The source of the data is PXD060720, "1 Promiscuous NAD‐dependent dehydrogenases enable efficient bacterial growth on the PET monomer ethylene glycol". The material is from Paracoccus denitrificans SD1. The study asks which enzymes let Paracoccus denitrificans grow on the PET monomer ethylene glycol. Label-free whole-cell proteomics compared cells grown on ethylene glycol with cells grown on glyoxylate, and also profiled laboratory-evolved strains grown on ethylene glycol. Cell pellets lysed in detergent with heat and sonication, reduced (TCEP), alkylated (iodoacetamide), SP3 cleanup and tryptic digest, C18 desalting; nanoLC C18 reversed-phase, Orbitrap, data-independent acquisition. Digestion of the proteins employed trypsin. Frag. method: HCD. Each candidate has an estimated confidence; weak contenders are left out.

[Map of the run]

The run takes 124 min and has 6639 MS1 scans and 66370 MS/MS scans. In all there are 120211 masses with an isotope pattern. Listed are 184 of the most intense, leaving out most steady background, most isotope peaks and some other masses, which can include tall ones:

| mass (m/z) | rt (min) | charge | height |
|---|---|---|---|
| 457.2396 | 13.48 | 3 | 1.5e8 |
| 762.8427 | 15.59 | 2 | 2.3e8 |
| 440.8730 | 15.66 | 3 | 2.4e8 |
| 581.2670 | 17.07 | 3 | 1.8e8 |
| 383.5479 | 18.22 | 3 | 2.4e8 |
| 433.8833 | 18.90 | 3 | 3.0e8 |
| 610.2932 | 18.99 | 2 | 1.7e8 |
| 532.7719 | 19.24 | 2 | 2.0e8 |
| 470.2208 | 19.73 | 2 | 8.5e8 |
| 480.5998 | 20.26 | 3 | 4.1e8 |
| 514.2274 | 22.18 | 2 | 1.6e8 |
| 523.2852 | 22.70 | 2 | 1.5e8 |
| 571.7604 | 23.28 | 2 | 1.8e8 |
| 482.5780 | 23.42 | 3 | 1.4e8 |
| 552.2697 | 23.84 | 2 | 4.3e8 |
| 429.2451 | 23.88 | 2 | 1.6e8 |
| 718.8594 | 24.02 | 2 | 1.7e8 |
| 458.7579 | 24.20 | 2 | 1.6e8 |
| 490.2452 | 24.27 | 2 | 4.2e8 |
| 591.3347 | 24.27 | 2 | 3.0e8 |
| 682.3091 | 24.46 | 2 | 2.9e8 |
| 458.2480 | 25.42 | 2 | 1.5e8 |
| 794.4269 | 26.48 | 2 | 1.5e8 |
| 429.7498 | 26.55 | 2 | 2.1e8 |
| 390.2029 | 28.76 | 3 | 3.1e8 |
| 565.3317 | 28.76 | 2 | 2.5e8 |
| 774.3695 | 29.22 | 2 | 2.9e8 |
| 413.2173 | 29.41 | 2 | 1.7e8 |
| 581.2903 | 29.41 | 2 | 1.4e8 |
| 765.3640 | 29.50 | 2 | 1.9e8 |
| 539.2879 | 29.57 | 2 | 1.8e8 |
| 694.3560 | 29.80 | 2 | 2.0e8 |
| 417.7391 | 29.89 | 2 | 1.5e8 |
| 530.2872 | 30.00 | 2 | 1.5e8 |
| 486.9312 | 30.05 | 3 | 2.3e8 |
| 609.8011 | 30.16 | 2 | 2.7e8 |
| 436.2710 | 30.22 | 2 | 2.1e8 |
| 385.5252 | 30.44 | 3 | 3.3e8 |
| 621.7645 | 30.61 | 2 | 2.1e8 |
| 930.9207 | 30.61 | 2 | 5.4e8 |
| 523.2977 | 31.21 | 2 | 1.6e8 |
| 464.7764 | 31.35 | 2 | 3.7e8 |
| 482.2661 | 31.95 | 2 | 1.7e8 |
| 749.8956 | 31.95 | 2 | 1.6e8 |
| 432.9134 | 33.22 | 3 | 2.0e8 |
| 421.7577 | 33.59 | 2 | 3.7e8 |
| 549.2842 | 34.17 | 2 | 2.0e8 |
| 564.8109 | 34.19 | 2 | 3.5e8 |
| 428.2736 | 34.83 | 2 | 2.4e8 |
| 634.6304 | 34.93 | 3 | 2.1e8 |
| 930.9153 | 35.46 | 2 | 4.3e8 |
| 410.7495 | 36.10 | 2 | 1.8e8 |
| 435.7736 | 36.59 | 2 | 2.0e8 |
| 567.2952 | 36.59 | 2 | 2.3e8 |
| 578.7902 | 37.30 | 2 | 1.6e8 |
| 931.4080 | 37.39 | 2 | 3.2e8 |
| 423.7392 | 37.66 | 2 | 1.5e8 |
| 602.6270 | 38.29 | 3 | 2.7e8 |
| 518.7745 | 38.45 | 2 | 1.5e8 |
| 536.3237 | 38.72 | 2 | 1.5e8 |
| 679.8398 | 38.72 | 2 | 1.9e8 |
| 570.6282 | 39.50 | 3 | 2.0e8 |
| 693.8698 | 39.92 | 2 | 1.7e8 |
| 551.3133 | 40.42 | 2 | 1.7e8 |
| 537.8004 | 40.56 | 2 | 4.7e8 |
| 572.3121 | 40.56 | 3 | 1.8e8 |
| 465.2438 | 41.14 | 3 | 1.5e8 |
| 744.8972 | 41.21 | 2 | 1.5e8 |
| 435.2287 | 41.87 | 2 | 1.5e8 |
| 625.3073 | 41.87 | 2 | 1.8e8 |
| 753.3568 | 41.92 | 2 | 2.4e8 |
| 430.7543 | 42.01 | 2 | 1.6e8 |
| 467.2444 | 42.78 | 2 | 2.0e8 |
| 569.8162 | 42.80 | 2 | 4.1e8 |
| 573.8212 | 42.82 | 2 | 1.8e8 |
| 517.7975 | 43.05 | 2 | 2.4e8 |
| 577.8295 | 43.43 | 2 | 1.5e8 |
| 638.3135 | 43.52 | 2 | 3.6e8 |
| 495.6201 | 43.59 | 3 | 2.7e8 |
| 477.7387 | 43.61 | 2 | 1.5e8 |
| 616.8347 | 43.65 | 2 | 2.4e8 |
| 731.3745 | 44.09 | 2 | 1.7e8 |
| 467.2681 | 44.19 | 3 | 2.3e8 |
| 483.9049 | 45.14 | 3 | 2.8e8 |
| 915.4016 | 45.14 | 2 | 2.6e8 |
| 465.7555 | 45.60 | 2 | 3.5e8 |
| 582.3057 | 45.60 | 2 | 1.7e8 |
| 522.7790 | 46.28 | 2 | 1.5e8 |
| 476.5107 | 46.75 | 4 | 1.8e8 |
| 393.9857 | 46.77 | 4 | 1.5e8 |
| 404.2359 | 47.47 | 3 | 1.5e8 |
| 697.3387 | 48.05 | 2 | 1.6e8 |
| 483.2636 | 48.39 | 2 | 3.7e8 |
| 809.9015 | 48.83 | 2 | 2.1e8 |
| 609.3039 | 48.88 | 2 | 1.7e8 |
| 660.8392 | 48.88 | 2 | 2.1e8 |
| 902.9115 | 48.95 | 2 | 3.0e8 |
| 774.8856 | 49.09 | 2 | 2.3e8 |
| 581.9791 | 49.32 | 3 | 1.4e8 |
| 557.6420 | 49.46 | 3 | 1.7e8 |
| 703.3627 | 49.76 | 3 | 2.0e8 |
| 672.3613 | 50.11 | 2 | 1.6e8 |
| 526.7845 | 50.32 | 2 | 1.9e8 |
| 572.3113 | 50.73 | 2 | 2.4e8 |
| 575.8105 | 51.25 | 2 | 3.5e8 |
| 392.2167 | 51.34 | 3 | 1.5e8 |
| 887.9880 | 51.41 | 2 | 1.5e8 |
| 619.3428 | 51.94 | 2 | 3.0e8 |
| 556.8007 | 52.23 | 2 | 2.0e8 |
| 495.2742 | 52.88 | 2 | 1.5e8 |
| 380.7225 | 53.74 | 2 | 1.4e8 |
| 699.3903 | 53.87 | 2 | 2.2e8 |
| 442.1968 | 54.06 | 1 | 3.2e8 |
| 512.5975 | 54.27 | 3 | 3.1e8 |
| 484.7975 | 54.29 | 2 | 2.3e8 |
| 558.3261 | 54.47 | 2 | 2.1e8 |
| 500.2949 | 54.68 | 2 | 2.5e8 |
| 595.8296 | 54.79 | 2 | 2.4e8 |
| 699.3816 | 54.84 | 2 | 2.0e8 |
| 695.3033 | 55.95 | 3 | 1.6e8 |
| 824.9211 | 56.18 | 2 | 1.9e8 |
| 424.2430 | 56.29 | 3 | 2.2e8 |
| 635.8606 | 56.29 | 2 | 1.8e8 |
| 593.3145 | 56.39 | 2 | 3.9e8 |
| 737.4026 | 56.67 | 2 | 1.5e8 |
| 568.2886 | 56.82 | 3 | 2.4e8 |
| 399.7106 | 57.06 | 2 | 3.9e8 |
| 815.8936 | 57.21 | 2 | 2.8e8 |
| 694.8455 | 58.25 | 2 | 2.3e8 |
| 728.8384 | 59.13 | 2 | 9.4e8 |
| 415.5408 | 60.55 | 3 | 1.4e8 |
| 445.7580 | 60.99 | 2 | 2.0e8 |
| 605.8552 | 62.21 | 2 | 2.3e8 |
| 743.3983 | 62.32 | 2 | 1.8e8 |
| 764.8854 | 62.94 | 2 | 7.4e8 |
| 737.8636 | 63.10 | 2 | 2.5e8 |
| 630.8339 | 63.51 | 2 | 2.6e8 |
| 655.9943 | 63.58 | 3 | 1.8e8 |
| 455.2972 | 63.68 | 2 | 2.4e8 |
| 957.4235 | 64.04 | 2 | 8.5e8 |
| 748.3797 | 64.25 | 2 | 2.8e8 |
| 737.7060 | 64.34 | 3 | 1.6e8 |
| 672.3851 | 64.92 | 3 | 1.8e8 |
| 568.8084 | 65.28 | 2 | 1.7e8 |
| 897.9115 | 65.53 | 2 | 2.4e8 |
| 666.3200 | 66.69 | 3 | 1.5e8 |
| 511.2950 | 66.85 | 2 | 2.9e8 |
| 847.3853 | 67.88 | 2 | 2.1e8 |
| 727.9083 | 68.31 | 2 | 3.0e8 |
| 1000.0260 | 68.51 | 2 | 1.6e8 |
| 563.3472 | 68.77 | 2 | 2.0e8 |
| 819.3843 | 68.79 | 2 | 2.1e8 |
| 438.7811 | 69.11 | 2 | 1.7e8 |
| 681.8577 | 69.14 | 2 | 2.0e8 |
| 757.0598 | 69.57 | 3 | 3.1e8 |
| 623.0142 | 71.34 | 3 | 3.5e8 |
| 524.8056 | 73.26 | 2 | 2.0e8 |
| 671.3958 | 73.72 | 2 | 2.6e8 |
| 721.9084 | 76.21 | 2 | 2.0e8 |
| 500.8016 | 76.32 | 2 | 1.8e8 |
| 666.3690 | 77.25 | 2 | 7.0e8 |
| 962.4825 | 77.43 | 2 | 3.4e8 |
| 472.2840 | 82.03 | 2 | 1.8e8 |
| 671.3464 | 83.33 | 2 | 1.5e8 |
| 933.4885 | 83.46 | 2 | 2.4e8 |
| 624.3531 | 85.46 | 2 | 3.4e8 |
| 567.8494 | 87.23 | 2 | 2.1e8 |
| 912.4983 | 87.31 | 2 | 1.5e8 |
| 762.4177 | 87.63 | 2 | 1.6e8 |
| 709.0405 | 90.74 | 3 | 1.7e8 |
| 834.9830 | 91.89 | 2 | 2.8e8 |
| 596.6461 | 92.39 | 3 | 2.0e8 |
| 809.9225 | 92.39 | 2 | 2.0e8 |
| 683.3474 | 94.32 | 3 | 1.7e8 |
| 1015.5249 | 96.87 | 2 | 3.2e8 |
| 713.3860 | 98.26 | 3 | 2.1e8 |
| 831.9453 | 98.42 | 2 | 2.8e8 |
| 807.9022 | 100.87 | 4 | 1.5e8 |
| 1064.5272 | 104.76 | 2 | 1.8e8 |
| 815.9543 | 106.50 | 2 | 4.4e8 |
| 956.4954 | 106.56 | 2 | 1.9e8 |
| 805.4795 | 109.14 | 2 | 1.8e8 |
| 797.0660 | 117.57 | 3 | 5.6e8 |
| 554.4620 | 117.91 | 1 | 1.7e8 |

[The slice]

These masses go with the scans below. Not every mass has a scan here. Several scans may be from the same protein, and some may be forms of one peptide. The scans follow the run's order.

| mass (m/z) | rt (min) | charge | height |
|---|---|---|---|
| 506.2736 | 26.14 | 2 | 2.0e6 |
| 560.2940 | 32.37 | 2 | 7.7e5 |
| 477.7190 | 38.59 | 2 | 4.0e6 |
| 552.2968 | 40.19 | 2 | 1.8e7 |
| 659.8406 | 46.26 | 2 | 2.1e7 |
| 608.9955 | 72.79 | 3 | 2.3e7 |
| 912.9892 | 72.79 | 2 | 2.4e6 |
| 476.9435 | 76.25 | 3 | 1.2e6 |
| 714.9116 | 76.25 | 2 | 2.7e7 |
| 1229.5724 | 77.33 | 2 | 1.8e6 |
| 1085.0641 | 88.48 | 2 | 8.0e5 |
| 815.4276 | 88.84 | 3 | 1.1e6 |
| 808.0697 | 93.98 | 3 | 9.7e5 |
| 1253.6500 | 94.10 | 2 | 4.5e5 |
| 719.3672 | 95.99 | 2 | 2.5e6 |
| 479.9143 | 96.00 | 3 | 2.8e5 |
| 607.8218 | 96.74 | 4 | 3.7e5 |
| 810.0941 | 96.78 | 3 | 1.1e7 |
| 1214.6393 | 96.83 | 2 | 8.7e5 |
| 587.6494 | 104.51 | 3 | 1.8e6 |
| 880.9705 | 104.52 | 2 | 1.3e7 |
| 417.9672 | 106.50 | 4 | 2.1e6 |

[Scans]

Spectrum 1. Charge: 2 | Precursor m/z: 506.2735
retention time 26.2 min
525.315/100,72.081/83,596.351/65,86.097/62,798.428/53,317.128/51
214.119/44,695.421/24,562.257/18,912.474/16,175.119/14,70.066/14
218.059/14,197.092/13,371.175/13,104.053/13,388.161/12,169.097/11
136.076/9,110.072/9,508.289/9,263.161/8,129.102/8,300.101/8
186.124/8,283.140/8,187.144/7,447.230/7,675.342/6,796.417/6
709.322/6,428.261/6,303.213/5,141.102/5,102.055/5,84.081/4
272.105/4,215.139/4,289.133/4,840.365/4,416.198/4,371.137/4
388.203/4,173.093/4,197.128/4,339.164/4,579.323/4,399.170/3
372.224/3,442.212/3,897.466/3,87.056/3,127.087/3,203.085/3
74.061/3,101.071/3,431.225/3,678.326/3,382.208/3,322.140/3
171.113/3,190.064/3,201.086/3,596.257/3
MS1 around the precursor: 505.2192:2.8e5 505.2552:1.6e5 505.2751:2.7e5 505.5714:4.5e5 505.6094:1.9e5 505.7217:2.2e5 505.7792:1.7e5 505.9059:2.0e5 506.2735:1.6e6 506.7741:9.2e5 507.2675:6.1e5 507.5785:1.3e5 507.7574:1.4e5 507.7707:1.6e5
Assigned peaks:
ion	m/z
y1	175.119
y4	428.261
y5	525.315
y5++	263.161
y6	596.351
y7	695.421
y8	798.428
y9	912.474
b2	214.119
b3	317.128
b4	416.198
y5-NH3	508.289
y6-NH3	579.323
b2-NH3	197.092
b3-NH3	300.101
b4-NH3	399.170
a2	186.124
a3	289.133
a4	388.203
internal AP-CO	141.102
internal AP	169.097
internal VA	171.113
internal NC-CO	190.064
internal PV	197.128
internal CV	203.085
internal NC	218.059
internal CVAP	371.175
imm(P)	70.066
imm(V)	72.081
imm(N)	87.056
Hits:
- VNCVAPGPVR, very likely, 90%

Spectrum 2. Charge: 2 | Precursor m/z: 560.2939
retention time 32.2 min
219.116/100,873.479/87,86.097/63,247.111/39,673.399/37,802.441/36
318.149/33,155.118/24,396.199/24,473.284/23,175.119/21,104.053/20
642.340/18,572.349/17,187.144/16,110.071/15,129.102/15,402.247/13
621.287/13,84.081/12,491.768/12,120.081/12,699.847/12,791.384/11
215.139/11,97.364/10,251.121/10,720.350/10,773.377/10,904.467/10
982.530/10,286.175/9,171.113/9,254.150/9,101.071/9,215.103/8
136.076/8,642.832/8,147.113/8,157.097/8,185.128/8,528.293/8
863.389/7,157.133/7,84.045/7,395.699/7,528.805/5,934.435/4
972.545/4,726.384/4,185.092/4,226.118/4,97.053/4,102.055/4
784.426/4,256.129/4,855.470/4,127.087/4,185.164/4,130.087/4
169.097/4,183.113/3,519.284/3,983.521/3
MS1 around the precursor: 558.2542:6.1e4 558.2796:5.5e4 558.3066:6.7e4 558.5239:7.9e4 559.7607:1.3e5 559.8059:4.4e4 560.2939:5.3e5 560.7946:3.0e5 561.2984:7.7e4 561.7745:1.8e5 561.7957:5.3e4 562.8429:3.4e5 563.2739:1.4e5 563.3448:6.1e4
Assigned peaks:
ion	m/z
y1	175.119
y4	402.247
y5	473.284
y6	572.349
y7	673.399
y8	802.441
y9	873.479
y10	972.545
b2	247.111
b3	318.149
y8-H2O	784.426
y9-H2O	855.470
b2-CH4SO	183.113
b3-CH4SO	254.150
a2	219.116
parent-CH4SO++	528.293
internal VA	171.113
imm(E-H2O)	84.045
imm(L/I)	86.097
imm(E)	102.055
imm(M)	104.053
Hits:
- M[+15.9949]VAETVAGLGR, near certain, 99%

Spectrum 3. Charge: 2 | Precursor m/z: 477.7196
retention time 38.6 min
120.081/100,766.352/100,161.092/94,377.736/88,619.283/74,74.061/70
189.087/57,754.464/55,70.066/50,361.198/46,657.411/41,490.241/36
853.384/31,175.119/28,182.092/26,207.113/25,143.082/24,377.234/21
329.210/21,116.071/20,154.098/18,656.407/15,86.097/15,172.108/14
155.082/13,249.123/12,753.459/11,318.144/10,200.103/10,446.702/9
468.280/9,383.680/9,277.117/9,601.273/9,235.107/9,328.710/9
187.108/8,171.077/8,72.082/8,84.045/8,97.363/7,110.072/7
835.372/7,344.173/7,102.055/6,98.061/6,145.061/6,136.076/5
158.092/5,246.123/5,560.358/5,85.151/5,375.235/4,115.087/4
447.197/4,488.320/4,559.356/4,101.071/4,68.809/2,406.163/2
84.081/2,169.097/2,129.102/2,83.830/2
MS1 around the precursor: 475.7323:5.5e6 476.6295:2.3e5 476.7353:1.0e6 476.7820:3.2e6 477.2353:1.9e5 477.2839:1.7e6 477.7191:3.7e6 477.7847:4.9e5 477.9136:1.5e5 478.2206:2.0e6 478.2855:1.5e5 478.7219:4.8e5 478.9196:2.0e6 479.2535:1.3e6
Assigned peaks:
ion	m/z
y1	175.119
y2	361.198
y3	490.241
y4	619.283
y5	766.352
y5++	383.680
y6	853.384
b2	189.087
y1-NH3	158.092
y2-NH3	344.173
y4-H2O	601.273
y6-H2O	835.372
b2-H2O	171.077
b3-H2O	318.144
a1	74.061
a2	161.092
internal SF-CO	207.113
internal SF	235.107
internal FE-CO	249.123
internal FE	277.117
internal FEE	406.163
imm(E-H2O)	84.045
imm(E)	102.055
imm(F)	120.081
Hits:
- TSFEEWR, near certain, 99%

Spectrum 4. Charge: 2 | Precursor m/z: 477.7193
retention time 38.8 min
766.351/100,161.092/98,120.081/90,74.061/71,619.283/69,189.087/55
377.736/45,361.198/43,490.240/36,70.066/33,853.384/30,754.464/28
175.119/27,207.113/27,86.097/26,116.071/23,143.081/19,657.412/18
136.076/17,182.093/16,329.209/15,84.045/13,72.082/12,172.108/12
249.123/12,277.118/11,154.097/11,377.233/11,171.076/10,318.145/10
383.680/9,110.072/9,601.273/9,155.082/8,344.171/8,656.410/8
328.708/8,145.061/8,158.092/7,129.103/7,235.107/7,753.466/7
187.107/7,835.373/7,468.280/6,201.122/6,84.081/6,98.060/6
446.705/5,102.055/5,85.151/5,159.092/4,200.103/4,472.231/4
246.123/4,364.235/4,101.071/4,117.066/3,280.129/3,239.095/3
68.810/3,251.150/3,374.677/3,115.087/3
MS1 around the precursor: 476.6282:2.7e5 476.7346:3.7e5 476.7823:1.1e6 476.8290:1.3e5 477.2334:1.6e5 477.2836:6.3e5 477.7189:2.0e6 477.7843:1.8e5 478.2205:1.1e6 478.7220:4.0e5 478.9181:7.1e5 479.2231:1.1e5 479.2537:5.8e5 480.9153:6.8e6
Same precursor as scan 3 and at about the same time. Shared peaks include that scan's b2, y1, y2, y3, y4, y5, y5++ and y6.
Assigned peaks:
ion	m/z
y1	175.119
y2	361.198
y3	490.240
y4	619.283
y5	766.351
y5++	383.680
y6	853.384
b2	189.087
y1-NH3	158.092
y2-NH3	344.171
y3-H2O	472.231
y4-H2O	601.273
y5-H2O++	374.677
y6-H2O	835.373
b2-H2O	171.076
b3-H2O	318.145
a1	74.061
a2	161.092
internal SF-CO	207.113
internal SF	235.107
internal FE-CO	249.123
internal FE	277.118
imm(E-H2O)	84.045
imm(E)	102.055
imm(F)	120.081
imm(W)	159.092
Hits:
- TSFEEWR, near certain, 99%

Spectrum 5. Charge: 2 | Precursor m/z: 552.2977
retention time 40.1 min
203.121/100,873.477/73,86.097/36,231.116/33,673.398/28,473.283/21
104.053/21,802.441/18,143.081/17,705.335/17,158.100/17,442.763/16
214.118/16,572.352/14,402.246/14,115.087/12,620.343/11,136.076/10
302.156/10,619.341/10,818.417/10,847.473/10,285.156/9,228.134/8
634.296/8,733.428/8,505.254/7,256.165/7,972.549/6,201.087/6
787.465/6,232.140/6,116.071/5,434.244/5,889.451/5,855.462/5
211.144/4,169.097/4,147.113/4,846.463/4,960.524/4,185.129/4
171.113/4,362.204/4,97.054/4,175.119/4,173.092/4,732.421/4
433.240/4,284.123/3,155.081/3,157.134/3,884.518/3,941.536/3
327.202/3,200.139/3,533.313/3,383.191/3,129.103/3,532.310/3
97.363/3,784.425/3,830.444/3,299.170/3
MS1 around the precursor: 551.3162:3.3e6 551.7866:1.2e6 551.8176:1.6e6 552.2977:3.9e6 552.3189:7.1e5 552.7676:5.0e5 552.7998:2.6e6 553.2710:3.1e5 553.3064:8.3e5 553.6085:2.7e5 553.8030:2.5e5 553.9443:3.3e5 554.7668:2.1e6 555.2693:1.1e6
Against scan 2, this peptide measures about 15.99 Da lighter. Shared peaks include scan 2's y1, y4, y5, y6, y7, y8, y9 and y10. Shifted by that mass: scan 2's b2 to 231.116, b3 to 302.156.
Assigned peaks:
ion	m/z
y1	175.119
y2	232.140
y4	402.246
y5	473.283
y6	572.352
y7	673.398
y8	802.441
y9	873.477
y10	972.549
b2	231.116
b3	302.156
y8-H2O	784.425
y9-H2O	855.462
a2	203.121
internal VA	171.113
internal AE-CO	173.092
internal AE	201.087
internal VAG	228.134
internal AGLG	299.170
imm(L/I)	86.097
imm(M)	104.053
Hits:
- MVAETVAGLGR, near certain, 99%
Probably mixed in: AALNLSVAGASK [z=2] - b2 143.081, y1 147.113, b3 256.165, y4 362.204, y5 433.240, y6 532.310, y7 619.341, y8 732.421, y9 846.463

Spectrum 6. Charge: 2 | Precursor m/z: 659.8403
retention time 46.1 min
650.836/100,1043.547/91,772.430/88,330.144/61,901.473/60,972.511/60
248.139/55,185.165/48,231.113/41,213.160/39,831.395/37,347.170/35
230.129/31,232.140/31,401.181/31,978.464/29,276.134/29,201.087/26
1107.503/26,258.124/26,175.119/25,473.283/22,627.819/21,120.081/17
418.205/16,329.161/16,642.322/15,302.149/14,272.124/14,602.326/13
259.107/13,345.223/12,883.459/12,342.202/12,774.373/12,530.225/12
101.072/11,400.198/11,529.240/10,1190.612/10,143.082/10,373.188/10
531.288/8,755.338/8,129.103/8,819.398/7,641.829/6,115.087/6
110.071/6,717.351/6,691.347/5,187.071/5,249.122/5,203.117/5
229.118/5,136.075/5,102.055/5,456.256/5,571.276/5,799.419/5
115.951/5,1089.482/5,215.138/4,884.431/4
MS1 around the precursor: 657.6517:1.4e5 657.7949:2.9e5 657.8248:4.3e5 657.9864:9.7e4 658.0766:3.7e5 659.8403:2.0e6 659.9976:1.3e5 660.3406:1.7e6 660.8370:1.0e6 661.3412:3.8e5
Assigned peaks:
ion	m/z
y1	175.119
y3	345.223
y4	473.283
y5	602.326
y7	772.430
y8	901.473
y9	972.511
y10	1043.547
y11	1190.612
b2	276.134
b3	347.170
b4	418.205
b7	717.351
y4-NH3	456.256
y8-H2O	883.459
b2-H2O	258.124
b2-NH3	259.107
b3-H2O	329.161
b3-NH3	330.144
b4-H2O	400.198
b4-NH3	401.181
b5-H2O	529.240
b5-NH3	530.225
b6-H2O	642.322
a1	101.072
a2	248.139
parent-H2O++	650.836
internal AA-CO	115.087
internal AA	143.082
internal GE	187.071
internal AE	201.087
internal AAE	272.124
imm(E)	102.055
imm(F)	120.081
Hits:
- QFAAELGEQGIR, near certain, 99%

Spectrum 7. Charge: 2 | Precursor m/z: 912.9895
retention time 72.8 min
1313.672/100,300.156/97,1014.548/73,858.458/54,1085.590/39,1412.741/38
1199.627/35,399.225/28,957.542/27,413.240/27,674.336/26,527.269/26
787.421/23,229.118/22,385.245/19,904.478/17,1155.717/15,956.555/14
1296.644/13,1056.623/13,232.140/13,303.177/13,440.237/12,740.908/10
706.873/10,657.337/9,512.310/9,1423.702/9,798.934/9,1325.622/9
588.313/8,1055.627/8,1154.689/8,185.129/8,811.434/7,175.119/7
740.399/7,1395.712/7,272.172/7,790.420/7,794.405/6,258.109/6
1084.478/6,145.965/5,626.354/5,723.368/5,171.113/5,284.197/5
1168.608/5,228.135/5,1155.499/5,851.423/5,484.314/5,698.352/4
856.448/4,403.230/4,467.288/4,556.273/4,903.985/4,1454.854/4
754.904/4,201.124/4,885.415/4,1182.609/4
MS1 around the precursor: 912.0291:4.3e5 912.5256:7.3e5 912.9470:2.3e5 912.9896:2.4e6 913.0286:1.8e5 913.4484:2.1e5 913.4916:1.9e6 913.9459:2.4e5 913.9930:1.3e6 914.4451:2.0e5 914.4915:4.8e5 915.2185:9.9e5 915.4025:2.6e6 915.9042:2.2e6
Assigned peaks:
ion	m/z
y1	175.119
y2	232.140
y3	303.177
y4	440.237
y5	527.269
y6	674.336
y7	787.421
y8	858.458
y10	1014.548
y11	1085.590
y12	1199.627
y13	1313.672
y13++	657.337
y14	1412.741
y14++	706.873
y16++	798.934
y17++	856.448
b2	229.118
b3	300.156
b4	413.240
b5	512.310
b6	626.354
b7	740.399
b8	811.434
y12-NH3	1182.609
y13-NH3	1296.644
y14-NH3	1395.712
y15-NH3++	754.904
y16-NH3++	790.420
b7-NH3	723.368
b8-NH3	794.405
b9-NH3	851.423
a2	201.124
a4	385.245
a5	484.314
parent-H2O++	903.985
parent-NH3++	904.478
internal VA	171.113
internal AL	185.129
internal AGV	228.135
internal ALV	284.197
internal DALV	399.225
Hits:
- IDALVNNAGVALFSHAGR, near certain, 99%

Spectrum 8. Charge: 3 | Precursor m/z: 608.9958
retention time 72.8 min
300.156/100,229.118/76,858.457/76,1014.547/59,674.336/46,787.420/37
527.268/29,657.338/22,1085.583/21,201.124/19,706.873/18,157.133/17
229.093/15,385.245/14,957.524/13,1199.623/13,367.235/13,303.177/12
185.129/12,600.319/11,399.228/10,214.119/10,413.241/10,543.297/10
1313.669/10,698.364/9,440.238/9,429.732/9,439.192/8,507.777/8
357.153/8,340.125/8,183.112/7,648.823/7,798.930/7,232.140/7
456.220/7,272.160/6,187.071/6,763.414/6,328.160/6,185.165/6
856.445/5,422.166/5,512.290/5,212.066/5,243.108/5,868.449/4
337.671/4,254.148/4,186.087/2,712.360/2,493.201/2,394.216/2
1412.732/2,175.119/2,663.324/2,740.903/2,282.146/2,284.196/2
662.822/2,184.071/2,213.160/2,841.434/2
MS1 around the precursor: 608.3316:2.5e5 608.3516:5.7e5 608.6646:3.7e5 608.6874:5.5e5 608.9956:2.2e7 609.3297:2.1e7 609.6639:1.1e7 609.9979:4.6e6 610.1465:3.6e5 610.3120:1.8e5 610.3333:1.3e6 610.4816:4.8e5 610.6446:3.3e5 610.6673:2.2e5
Same neutral mass as scan 7, in a different charge state and at about the same time. The peaks in common include that scan's y11, y12, y13, y13++, y14, y14++, y16++ and y17++.
Assigned peaks:
ion	m/z
y1	175.119
y2	232.140
y3	303.177
y4	440.238
y5	527.268
y6	674.336
y6++	337.671
y7	787.420
y7++	394.216
y8	858.457
y8++	429.732
y9	957.524
y10	1014.547
y10++	507.777
y11	1085.583
y11++	543.297
y12	1199.623
y12++	600.319
y13	1313.669
y13++	657.338
y14	1412.732
y14++	706.873
y15++	763.414
y16++	798.930
y17++	856.445
b2	229.118
b3	300.156
b4	413.241
b9	868.449
y8-NH3	841.434
y13-NH3++	648.823
y14-NH3++	698.364
b3-H2O	282.146
a2	201.124
a3	272.160
a4	385.245
internal AL-CO	157.133
internal AL	185.129
internal LV-CO	185.165
internal NA	186.087
internal DA	187.071
internal LV	213.160
internal VN	214.119
internal NN	229.093
internal NAG	243.108
internal ALV	284.196
internal VNN	328.160
internal NNAG	357.153
Hits:
- IDALVNNAGVALFSHAGR, near certain, 99%

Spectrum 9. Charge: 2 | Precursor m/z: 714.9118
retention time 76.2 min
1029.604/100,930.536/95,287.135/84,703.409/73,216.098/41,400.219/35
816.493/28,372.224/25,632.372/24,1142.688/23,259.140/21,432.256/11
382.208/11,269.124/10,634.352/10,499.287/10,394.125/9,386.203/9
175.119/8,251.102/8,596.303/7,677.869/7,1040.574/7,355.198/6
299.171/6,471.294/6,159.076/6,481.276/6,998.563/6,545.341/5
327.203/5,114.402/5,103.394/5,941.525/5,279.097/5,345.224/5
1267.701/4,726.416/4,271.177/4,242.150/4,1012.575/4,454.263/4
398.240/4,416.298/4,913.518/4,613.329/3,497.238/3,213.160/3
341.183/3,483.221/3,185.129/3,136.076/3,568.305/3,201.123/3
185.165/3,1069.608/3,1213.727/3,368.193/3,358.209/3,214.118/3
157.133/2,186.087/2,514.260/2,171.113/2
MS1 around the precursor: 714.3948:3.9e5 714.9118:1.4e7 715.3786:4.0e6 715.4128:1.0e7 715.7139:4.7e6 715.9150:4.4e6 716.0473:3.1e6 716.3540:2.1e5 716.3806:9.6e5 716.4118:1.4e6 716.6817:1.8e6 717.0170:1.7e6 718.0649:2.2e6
Assigned peaks:
ion	m/z
y1	175.119
y3	345.224
y4	432.256
y5	545.341
y6	632.372
y7	703.409
y8	816.493
y9	930.536
y10	1029.604
y11	1142.688
y12	1213.727
b2	159.076
b3	216.098
b4	287.135
b5	400.219
b6	499.287
b7	613.329
b8	726.416
y2-NH3	271.177
y9-NH3	913.518
y10-NH3	1012.575
b4-H2O	269.124
b5-H2O	382.208
b6-H2O	481.276
b7-NH3	596.303
a4	259.140
a5	372.224
a6	471.294
internal AI-CO	157.133
internal GL	171.113
internal AI	185.129
internal IV-CO	185.165
internal GGA	186.087
internal SI	201.123
internal IV	213.160
internal VN	214.118
internal GAI	242.150
internal NIA	299.171
internal IVN	327.203
internal NIAS	386.203
internal AIVN	398.240
Hits:
- TGGAIVNIASISGLR, near certain, 99%
Probably mixed in: DYDLAVLSPTAGPDVVDIRK [z=3] - b2 279.097, b3 394.125, y3 416.298, y9 998.563, y12 1267.701

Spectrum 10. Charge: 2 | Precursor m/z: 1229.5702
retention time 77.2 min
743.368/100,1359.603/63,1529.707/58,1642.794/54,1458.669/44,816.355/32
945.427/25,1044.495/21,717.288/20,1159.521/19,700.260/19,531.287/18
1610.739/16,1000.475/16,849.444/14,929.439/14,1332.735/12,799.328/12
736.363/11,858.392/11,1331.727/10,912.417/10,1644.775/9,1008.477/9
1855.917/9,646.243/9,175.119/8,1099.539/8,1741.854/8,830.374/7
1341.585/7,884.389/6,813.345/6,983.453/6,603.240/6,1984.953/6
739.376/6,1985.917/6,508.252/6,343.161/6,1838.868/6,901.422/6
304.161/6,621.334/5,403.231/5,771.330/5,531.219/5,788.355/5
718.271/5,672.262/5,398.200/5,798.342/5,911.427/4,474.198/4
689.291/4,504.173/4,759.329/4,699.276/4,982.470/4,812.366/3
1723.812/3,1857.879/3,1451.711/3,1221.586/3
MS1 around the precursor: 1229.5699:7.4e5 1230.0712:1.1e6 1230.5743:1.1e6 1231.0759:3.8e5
Assigned peaks:
ion	m/z
y1	175.119
y2	304.161
y3	403.231
y4	531.287
y6	743.368
y7	858.392
y8	945.427
y9	1044.495
y10	1159.521
y12	1359.603
y13	1458.669
y14	1529.707
y15	1642.794
y16	1741.854
y17	1855.917
y18	1984.953
b4	343.161
b5	474.198
b6	603.240
b7	717.288
b8	816.355
b9	929.439
b10	1000.475
b11	1099.539
y12-H2O	1341.585
y17-NH3	1838.868
b7-H2O	699.276
b7-NH3	700.260
b8-H2O	798.342
b8-NH3	799.328
b9-H2O	911.427
b9-NH3	912.417
b10-H2O	982.470
b10-NH3	983.453
a7	689.291
a8	788.355
Hits:
- VADGMENVLAVEADVSDPDQVER, near certain, 99%

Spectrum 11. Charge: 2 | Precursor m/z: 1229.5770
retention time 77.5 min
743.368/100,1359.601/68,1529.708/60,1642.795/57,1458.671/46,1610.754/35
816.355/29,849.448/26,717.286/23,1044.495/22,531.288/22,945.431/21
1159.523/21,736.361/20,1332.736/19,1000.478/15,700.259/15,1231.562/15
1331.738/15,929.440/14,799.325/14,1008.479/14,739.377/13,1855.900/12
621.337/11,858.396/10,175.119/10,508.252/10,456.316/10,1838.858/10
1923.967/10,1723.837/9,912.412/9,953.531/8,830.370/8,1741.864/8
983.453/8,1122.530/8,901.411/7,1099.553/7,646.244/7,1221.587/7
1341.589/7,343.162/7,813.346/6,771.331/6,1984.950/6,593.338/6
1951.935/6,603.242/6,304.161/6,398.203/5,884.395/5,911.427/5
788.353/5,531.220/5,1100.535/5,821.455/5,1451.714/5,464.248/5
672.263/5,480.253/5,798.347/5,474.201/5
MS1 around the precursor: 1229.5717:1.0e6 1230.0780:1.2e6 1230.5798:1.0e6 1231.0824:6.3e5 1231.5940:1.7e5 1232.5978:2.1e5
The same precursor as scan 10 and at about the same time. The peaks in common include that scan's y10, y12, y13, y14, y15, y16, y17 and y18.
Assigned peaks:
ion	m/z
y1	175.119
y2	304.161
y4	531.288
y6	743.368
y7	858.396
y8	945.431
y9	1044.495
y10	1159.523
y12	1359.601
y13	1458.671
y14	1529.708
y15	1642.795
y16	1741.864
y17	1855.900
y18	1984.950
b4	343.162
b5	474.201
b6	603.242
b7	717.286
b8	816.355
b9	929.440
b10	1000.478
b11	1099.553
y12-H2O	1341.589
y16-H2O	1723.837
b7-NH3	700.259
b8-H2O	798.347
b8-NH3	799.325
b9-H2O	911.427
b9-NH3	912.412
b10-NH3	983.453
Hits:
- VADGMENVLAVEADVSDPDQVER, near certain, 99%

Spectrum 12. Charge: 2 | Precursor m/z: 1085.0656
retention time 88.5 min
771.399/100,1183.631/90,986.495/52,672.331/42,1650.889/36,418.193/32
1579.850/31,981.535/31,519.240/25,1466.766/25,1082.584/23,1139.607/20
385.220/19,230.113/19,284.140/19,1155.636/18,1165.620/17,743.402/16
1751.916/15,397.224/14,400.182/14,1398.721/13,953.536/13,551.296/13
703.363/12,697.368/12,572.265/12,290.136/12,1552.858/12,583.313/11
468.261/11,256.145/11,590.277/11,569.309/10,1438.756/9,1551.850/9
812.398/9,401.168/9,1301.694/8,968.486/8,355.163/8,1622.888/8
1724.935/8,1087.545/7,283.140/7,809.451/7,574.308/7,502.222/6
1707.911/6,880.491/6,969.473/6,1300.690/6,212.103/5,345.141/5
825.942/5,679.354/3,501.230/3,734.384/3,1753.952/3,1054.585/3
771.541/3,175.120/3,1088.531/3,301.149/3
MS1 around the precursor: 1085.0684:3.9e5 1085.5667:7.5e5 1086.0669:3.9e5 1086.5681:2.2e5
Assigned peaks: none
Hits: unidentified

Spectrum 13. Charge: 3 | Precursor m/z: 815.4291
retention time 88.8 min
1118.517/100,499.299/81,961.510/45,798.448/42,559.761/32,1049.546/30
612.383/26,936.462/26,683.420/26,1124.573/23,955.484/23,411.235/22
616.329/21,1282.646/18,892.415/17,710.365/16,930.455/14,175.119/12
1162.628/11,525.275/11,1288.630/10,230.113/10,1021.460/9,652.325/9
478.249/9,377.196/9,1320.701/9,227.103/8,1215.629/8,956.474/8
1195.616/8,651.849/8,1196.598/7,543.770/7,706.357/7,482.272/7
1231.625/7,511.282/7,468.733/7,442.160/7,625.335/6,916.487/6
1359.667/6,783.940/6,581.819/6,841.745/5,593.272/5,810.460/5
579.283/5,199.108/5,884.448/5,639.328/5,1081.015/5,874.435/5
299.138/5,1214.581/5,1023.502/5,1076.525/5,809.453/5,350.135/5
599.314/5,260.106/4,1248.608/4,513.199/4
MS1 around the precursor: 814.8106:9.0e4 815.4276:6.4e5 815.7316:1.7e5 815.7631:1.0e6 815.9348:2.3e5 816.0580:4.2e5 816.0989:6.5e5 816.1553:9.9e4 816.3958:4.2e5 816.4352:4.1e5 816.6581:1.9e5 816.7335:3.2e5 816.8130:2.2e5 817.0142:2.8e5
Assigned peaks:
ion	m/z
y1	175.119
y4	499.299
y5	612.383
y6	683.420
y7	798.448
y8	961.510
y9	1124.573
y10	1195.616
y11	1282.646
b6	639.328
b7	710.365
b9	936.462
b9++	468.733
b10	1049.546
b10++	525.275
b11	1162.628
b11++	581.819
b12++	625.335
b13	1320.701
y4-NH3	482.272
b12-H2O++	616.329
b13-H2O++	651.849
internal PE-CO	199.108
internal PE	227.103
internal YDA	350.135
internal YYD	442.160
internal AYYD	513.199
Hits:
- LAM[+15.9949]AVHAPEIISAYYDAIPLNR, near certain, 99%
Probably mixed in: TQVQAALDGAMAGLPEGELTDAMR [z=3] - b2 230.113, y3 377.196, y5 593.272, b6 599.314, y6 706.357, b9 884.448, y8 892.415, b10 955.484, y9 1021.460, y10 1118.517, b13 1214.581, y12 1288.630

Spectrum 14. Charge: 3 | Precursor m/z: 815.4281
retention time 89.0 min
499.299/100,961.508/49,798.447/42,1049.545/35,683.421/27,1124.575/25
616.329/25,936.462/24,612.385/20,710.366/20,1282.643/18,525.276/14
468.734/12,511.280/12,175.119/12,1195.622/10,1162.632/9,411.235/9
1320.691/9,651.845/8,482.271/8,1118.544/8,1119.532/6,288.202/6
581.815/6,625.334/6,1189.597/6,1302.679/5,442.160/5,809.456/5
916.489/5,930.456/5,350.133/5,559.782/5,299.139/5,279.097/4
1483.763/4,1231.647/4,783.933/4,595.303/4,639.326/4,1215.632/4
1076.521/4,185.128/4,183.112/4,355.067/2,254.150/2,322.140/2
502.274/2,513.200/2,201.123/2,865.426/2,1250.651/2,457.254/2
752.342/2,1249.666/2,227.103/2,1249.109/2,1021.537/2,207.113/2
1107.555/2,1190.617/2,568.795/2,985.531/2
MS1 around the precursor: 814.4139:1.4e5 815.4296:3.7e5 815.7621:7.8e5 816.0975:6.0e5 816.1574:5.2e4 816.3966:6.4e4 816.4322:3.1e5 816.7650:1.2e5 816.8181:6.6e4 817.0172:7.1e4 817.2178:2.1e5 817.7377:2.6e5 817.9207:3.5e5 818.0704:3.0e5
The same precursor as scan 13 and at about the same time. Shared peaks include that scan's y4, y5, y6, y7, y8, y9, y10 and y11.
Assigned peaks:
ion	m/z
y1	175.119
y4	499.299
y5	612.385
y6	683.421
y7	798.447
y8	961.508
y9	1124.575
y10	1195.622
y11	1282.643
y18++	1021.537
b2	185.128
b5	502.274
b6	639.326
b7	710.366
b9	936.462
b9++	468.734
b10	1049.545
b10++	525.276
b11	1162.632
b11++	581.815
b12	1249.666
b12++	625.334
b13	1320.691
b14	1483.763
y4-NH3	482.271
y9-NH3	1107.555
b12-H2O	1231.647
b12-H2O++	616.329
b13-H2O	1302.679
b13-H2O++	651.845
internal IS-H2O	183.112
internal IS	201.123
internal PE	227.103
internal YD	279.097
internal SAY	322.140
internal YDA	350.133
internal YYD	442.160
internal AYYD	513.200
Hits:
- LAM[+15.9949]AVHAPEIISAYYDAIPLNR, near certain, 99%

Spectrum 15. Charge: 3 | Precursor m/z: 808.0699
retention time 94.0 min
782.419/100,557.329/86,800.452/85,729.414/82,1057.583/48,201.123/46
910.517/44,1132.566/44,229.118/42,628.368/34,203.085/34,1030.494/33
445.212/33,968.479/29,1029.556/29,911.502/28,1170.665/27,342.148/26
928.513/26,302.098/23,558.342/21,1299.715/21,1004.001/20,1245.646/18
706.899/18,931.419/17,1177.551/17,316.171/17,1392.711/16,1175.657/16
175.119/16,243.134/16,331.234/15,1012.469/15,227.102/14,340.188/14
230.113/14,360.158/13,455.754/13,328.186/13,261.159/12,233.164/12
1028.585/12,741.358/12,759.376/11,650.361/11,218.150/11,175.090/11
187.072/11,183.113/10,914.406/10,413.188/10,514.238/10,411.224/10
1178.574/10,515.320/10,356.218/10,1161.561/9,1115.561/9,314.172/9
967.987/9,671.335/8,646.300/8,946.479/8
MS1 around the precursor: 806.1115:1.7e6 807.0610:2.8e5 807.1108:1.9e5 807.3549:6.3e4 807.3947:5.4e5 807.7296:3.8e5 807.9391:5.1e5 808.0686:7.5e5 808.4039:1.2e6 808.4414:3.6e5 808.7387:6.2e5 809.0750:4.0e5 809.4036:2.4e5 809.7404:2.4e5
Assigned peaks:
ion	m/z
y2	218.150
y3	331.234
y5	557.329
y6	628.368
y7	729.414
y8	800.452
y9	928.513
y10	1029.556
y11	1132.566
y12	1245.646
y13	1392.711
b2	229.118
b3	360.158
b7	759.376
b9	931.419
b10	1030.494
b11	1177.551
y9-H2O++	455.754
b3-H2O	342.148
b4-H2O	413.188
b5-H2O	514.238
b7-H2O	741.358
b10-H2O	1012.469
a2	201.123
internal PE	227.102
internal TQ	230.113
internal FL-CO	233.164
internal EL	243.134
internal FL	261.159
internal ELA	314.172
internal PEL	340.188
internal APEL	411.224
Hits:
- EVMATNLDGVFLCTQATAPELAK, very likely, 90%
Probably mixed in: MALELFKPFIYSR [z=2] - y1 175.119, b2 203.085, b3 316.171, b4 445.212, y6 782.419, y7 910.517, y8 1057.583, y9 1170.665, y10 1299.715

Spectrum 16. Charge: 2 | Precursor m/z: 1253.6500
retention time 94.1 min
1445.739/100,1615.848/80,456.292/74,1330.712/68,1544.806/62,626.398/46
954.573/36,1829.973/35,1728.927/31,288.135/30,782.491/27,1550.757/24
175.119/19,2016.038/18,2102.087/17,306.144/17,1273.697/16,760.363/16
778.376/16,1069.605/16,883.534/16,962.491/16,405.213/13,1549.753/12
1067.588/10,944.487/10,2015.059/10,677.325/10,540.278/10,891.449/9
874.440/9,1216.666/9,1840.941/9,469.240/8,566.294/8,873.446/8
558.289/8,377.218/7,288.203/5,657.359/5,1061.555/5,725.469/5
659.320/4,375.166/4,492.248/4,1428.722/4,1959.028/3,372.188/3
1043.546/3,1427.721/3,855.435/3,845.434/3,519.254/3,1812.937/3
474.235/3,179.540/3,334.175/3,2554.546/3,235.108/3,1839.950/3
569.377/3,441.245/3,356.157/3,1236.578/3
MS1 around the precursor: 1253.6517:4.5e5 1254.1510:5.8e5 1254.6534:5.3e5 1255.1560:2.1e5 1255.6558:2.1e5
Assigned peaks:
ion	m/z
y1	175.119
y2	288.203
y4	456.292
y5	569.377
y6	626.398
y7	725.469
y8	782.491
y9	883.534
y10	954.573
y11	1069.605
y12	1216.666
y13	1273.697
y14	1330.712
y15	1445.739
y16	1544.806
y17	1615.848
y18	1728.927
y19	1829.973
y21	2015.059
y22	2102.087
b3	306.144
b4	405.213
b5	492.248
b7	677.325
b8	778.376
b9	891.449
b10	962.491
b11	1061.555
y15-H2O	1427.721
y15-NH3	1428.722
y19-NH3	1812.937
b3-H2O	288.135
b5-H2O	474.235
b7-H2O	659.320
b8-H2O	760.363
b9-H2O	873.446
b9-NH3	874.440
b10-H2O	944.487
b11-H2O	1043.546
a4	377.218
internal SF	235.108
internal SFV	334.175
internal VSGQ	372.188
Hits:
- ASFVSGQTLAVDGGFDATGVGLPALR, near certain, 99%

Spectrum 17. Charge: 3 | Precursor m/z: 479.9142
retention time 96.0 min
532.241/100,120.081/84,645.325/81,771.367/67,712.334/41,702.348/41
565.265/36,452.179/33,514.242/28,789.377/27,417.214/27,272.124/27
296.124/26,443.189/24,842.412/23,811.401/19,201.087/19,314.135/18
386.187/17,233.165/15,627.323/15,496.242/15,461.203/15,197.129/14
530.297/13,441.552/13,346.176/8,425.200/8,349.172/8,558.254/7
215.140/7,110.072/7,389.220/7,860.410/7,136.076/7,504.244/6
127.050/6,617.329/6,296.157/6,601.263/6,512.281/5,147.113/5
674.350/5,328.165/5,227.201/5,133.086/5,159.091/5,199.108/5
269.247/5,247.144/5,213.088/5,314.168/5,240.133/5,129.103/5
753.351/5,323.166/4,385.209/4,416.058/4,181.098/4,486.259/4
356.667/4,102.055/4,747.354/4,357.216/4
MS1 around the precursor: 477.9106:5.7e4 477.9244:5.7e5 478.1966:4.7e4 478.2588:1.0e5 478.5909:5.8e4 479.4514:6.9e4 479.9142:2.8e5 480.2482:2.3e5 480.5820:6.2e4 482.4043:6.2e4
Assigned peaks:
ion	m/z
y1	147.113
y3	349.172
y4	452.179
y5	565.265
y6	712.334
y6++	356.667
y7	811.401
b3	314.168
b5	514.242
y1-H2O	129.103
b3-H2O	296.157
b4-H2O	425.200
b5-H2O	496.242
a1	102.055
a2	215.140
internal AEA	272.124
internal IAEA	385.209
imm(F)	120.081
Hits:
- EIAEAIVFLCSDK, very likely, 90%

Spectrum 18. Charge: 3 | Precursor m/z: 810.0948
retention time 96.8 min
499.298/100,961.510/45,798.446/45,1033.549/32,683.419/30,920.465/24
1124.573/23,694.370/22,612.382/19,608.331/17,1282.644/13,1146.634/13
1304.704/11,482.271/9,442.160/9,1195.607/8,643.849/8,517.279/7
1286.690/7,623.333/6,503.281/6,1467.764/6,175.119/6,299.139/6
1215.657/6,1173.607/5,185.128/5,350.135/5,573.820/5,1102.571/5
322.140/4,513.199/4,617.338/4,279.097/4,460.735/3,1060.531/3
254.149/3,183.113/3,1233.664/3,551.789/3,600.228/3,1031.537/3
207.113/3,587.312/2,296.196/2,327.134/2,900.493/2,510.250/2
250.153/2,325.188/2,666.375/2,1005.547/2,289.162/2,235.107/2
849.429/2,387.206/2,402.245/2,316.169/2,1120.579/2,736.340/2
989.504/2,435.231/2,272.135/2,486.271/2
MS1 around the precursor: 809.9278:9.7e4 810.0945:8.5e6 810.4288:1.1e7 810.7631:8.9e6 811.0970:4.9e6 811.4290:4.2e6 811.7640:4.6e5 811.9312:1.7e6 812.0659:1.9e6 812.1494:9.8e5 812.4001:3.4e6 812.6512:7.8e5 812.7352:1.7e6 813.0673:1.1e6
Relative to scan 14, this peptide measures about 16.00 Da lighter. Recurring here: that scan's y4, y5, y6, y7, y8, y9, y10 and y11. Shifted by that mass, divided by the ion's charge: that scan's b5 to 486.271, b6 to 623.333, b7 to 694.370, b9 to 920.465, b9++ to 460.735.
Assigned peaks:
ion	m/z
y1	175.119
y2	289.162
y3	402.245
y4	499.298
y4++	250.153
y5	612.382
y6	683.419
y7	798.446
y8	961.510
y9	1124.573
y10	1195.607
y11	1282.644
b2	185.128
b3	316.169
b4	387.206
b5	486.271
b6	623.333
b7	694.370
b9	920.465
b9++	460.735
b10	1033.549
b10++	517.279
b11	1146.634
b11++	573.820
b12	1233.664
b12++	617.338
b13	1304.704
b14	1467.764
y2-NH3	272.135
y4-NH3	482.271
b12-H2O	1215.657
b12-H2O++	608.331
b13-H2O	1286.690
b13-H2O++	643.849
a7	666.375
internal AY-CO	207.113
internal AY	235.107
internal YD	279.097
internal YY-CO	299.139
internal SAY	322.140
internal PLN	325.188
internal YY	327.134
internal YDA	350.135
internal YYD	442.160
internal AYYD	513.199
Hits:
- LAMAVHAPEIISAYYDAIPLNR, near certain, 99%

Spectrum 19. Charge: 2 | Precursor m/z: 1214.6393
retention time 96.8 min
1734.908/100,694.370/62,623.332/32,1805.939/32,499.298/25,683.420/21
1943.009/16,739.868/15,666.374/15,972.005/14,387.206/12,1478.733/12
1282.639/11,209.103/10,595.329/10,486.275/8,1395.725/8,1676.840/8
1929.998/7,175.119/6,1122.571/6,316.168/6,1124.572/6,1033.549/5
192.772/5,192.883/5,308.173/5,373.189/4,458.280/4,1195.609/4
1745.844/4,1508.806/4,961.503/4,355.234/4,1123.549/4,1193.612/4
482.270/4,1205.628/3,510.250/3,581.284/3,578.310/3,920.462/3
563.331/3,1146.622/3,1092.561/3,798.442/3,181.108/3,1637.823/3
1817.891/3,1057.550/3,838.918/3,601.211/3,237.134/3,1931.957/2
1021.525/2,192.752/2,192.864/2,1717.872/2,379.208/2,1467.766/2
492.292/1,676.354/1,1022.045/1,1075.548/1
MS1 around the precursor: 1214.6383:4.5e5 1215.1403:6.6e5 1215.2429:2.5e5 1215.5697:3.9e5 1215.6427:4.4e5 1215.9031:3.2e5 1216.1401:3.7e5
Same neutral mass as scan 18, in a different charge state and at about the same time. Recurring here: that scan's y1, y4, y6, y7, y8, y9, y10 and y11.
Assigned peaks:
ion	m/z
y1	175.119
y4	499.298
y6	683.420
y7	798.442
y8	961.503
y9	1124.572
y10	1195.609
y11	1282.639
y12	1395.725
y13	1508.806
y15	1734.908
y16	1805.939
y17	1943.009
y17++	972.005
y18++	1021.525
y20++	1122.571
b3	316.168
b4	387.206
b5	486.275
b6	623.332
b7	694.370
b9	920.462
b10	1033.549
b11	1146.622
b14	1467.766
b16	1745.844
y4-NH3	482.270
y15-NH3	1717.872
b7-H2O	676.354
a5	458.280
a7	666.374
parent-H2O++	1205.628
internal HA-CO	181.108
internal HA	209.103
internal VH	237.134
internal AVH	308.173
internal AMAV	373.189
internal AVHA	379.208
Hits:
- LAMAVHAPEIISAYYDAIPLNR, near certain, 99%

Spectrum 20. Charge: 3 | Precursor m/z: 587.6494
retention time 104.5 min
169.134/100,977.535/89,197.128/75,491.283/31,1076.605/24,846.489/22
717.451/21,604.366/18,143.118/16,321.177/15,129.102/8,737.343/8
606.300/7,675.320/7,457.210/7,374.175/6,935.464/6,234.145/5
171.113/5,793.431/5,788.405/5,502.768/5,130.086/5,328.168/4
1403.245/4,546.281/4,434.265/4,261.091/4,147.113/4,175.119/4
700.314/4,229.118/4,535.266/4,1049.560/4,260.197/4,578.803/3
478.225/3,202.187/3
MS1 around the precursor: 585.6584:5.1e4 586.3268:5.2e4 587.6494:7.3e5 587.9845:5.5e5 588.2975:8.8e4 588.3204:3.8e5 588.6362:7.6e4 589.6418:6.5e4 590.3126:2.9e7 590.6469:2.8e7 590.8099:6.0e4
Assigned peaks:
ion	m/z
y1	175.119
y4	546.281
y5	675.320
y6	788.405
b2	171.113
a2	143.118
Hits:
- GIGLAATEIFLEQGWR, very likely, 90%

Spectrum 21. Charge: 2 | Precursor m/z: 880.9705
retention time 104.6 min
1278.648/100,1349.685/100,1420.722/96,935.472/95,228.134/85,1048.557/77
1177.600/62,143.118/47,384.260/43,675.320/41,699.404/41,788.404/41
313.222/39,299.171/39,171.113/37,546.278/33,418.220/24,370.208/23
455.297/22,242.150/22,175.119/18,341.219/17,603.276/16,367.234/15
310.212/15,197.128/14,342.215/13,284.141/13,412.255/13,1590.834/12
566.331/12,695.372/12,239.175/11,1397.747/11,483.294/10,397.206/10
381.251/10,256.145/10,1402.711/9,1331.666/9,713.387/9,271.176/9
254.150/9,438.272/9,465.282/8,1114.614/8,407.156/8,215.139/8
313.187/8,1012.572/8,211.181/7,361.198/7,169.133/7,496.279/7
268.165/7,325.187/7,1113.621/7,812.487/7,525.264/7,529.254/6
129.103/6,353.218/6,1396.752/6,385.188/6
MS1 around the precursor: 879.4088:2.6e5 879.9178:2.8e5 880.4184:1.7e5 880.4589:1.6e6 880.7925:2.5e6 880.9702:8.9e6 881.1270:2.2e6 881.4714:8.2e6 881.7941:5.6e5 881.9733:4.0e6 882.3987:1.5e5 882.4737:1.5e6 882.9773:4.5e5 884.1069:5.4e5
The same neutral mass as scan 20, at another charge and at about the same time. The peaks in common include scan 20's b2, y1, y4, y5 and y6.
Assigned peaks:
ion	m/z
y1	175.119
y2	361.198
y3	418.220
y4	546.278
y5	675.320
y6	788.404
y7	935.472
y8	1048.557
y9	1177.600
y10	1278.648
y11	1349.685
y12	1420.722
y14	1590.834
b2	171.113
b3	228.134
b4	341.219
b5	412.255
b6	483.294
b8	713.387
y4-NH3	529.254
y11-H2O	1331.666
y12-H2O	1402.711
b6-H2O	465.282
b7-H2O	566.331
b8-H2O	695.372
a2	143.118
a4	313.222
a5	384.260
a6	455.297
internal GLA	242.150
internal GLAA	313.187
Hits:
- GIGLAATEIFLEQGWR, near certain, 99%

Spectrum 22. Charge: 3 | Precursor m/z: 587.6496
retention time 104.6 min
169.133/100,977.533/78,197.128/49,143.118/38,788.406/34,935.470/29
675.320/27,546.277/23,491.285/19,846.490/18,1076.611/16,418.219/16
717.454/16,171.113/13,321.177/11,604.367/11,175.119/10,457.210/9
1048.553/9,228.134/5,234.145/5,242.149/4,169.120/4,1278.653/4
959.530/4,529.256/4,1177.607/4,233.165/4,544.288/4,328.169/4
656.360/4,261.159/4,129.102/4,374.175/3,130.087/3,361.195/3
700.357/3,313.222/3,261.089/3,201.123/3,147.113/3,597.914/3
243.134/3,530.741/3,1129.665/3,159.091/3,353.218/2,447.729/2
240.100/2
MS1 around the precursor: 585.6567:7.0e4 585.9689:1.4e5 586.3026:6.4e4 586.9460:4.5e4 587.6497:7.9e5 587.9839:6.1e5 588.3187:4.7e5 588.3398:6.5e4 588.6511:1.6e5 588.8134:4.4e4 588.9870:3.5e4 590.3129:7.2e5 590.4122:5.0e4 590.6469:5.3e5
Same neutral mass as scan 21, in a different charge state and at about the same time. The peaks in common include scan 21's y3, y4, y5, y6, y7, y8, y9 and y10.
Assigned peaks:
ion	m/z
y1	175.119
y2	361.195
y3	418.219
y4	546.277
y5	675.320
y6	788.406
y7	935.470
y8	1048.553
y9	1177.607
y10	1278.653
b2	171.113
b3	228.134
y4-NH3	529.256
a2	143.118
internal GLA	242.149
imm(W)	159.091
Hits:
- GIGLAATEIFLEQGWR, near certain, 99%

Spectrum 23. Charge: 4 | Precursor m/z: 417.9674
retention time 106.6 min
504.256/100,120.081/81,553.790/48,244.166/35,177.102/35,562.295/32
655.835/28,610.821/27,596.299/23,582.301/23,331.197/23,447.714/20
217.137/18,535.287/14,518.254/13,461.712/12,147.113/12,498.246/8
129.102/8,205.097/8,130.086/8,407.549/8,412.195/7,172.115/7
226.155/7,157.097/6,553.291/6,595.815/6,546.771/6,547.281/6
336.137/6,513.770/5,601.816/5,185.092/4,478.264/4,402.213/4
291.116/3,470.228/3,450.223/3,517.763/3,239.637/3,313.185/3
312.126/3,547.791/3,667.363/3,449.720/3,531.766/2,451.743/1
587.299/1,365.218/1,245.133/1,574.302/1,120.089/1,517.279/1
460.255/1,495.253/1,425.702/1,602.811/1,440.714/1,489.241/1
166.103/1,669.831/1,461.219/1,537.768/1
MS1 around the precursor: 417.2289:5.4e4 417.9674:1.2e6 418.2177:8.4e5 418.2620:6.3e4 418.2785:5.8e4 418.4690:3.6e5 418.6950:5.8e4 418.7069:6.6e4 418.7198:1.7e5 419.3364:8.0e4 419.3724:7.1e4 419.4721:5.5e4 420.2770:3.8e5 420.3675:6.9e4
Assigned peaks: none
Hits: no reliable match

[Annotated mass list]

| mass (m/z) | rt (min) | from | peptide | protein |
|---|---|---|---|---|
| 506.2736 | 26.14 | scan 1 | VNCVAPGPVR | Short-chain dehydrogenase/reductase SDR (A1BBI9) |
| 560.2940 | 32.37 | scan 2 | M[+15.9949]VAETVAGLGR | Short-chain dehydrogenase/reductase SDR (A1BBI9) |
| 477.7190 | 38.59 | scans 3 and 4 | TSFEEWR | Short-chain dehydrogenase/reductase SDR (A1BBI9) |
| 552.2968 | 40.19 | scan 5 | MVAETVAGLGR | Short-chain dehydrogenase/reductase SDR (A1BBI9) |
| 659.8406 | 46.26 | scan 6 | QFAAELGEQGIR | Short-chain dehydrogenase/reductase SDR (A1BBI9) |
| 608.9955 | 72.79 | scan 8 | IDALVNNAGVALFSHAGR | Short-chain dehydrogenase/reductase SDR (A1BBI9) |
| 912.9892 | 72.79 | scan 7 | IDALVNNAGVALFSHAGR | Short-chain dehydrogenase/reductase SDR (A1BBI9) |
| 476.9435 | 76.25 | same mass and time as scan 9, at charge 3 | TGGAIVNIASISGLR | Short-chain dehydrogenase/reductase SDR (A1BBI9) |
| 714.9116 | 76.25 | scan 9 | TGGAIVNIASISGLR | Short-chain dehydrogenase/reductase SDR (A1BBI9) |
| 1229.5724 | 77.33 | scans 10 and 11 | VADGMENVLAVEADVSDPDQVER | Short-chain dehydrogenase/reductase SDR (A1BBI9) |
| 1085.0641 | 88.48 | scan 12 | unassigned | - |
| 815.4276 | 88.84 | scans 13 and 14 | LAM[+15.9949]AVHAPEIISAYYDAIPLNR | Short-chain dehydrogenase/reductase SDR (A1BBI9) |
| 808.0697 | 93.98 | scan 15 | EVMATNLDGVFLCTQATAPELAK | Short-chain dehydrogenase/reductase SDR (A1BBI9) |
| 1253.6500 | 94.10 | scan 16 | ASFVSGQTLAVDGGFDATGVGLPALR | Short-chain dehydrogenase/reductase SDR (A1BBI9) |
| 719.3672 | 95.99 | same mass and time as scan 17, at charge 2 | EIAEAIVFLCSDK | Short-chain dehydrogenase/reductase SDR (A1BBI9) |
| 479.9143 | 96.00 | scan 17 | EIAEAIVFLCSDK | Short-chain dehydrogenase/reductase SDR (A1BBI9) |
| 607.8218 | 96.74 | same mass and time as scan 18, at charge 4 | LAMAVHAPEIISAYYDAIPLNR | Short-chain dehydrogenase/reductase SDR (A1BBI9) |
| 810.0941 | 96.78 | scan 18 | LAMAVHAPEIISAYYDAIPLNR | Short-chain dehydrogenase/reductase SDR (A1BBI9) |
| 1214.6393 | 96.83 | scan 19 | LAMAVHAPEIISAYYDAIPLNR | Short-chain dehydrogenase/reductase SDR (A1BBI9) |
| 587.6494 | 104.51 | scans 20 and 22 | GIGLAATEIFLEQGWR | Short-chain dehydrogenase/reductase SDR (A1BBI9) |
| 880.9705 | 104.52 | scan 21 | GIGLAATEIFLEQGWR | Short-chain dehydrogenase/reductase SDR (A1BBI9) |
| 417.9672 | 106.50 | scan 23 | unassigned | - |

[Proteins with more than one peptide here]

- Scans 1, 2, 3, 4, 5, 6, 7, 8, 9, 10, 11, 13, 14, 15, 16, 17, 18, 19, 20, 21 and 22: 12 peptides of Short-chain dehydrogenase/reductase SDR (Pden_4822, A1BBI9). These scans cover residues 12-27, 41-137, 158-179, 182-203 and 209-247 of its 253 residues.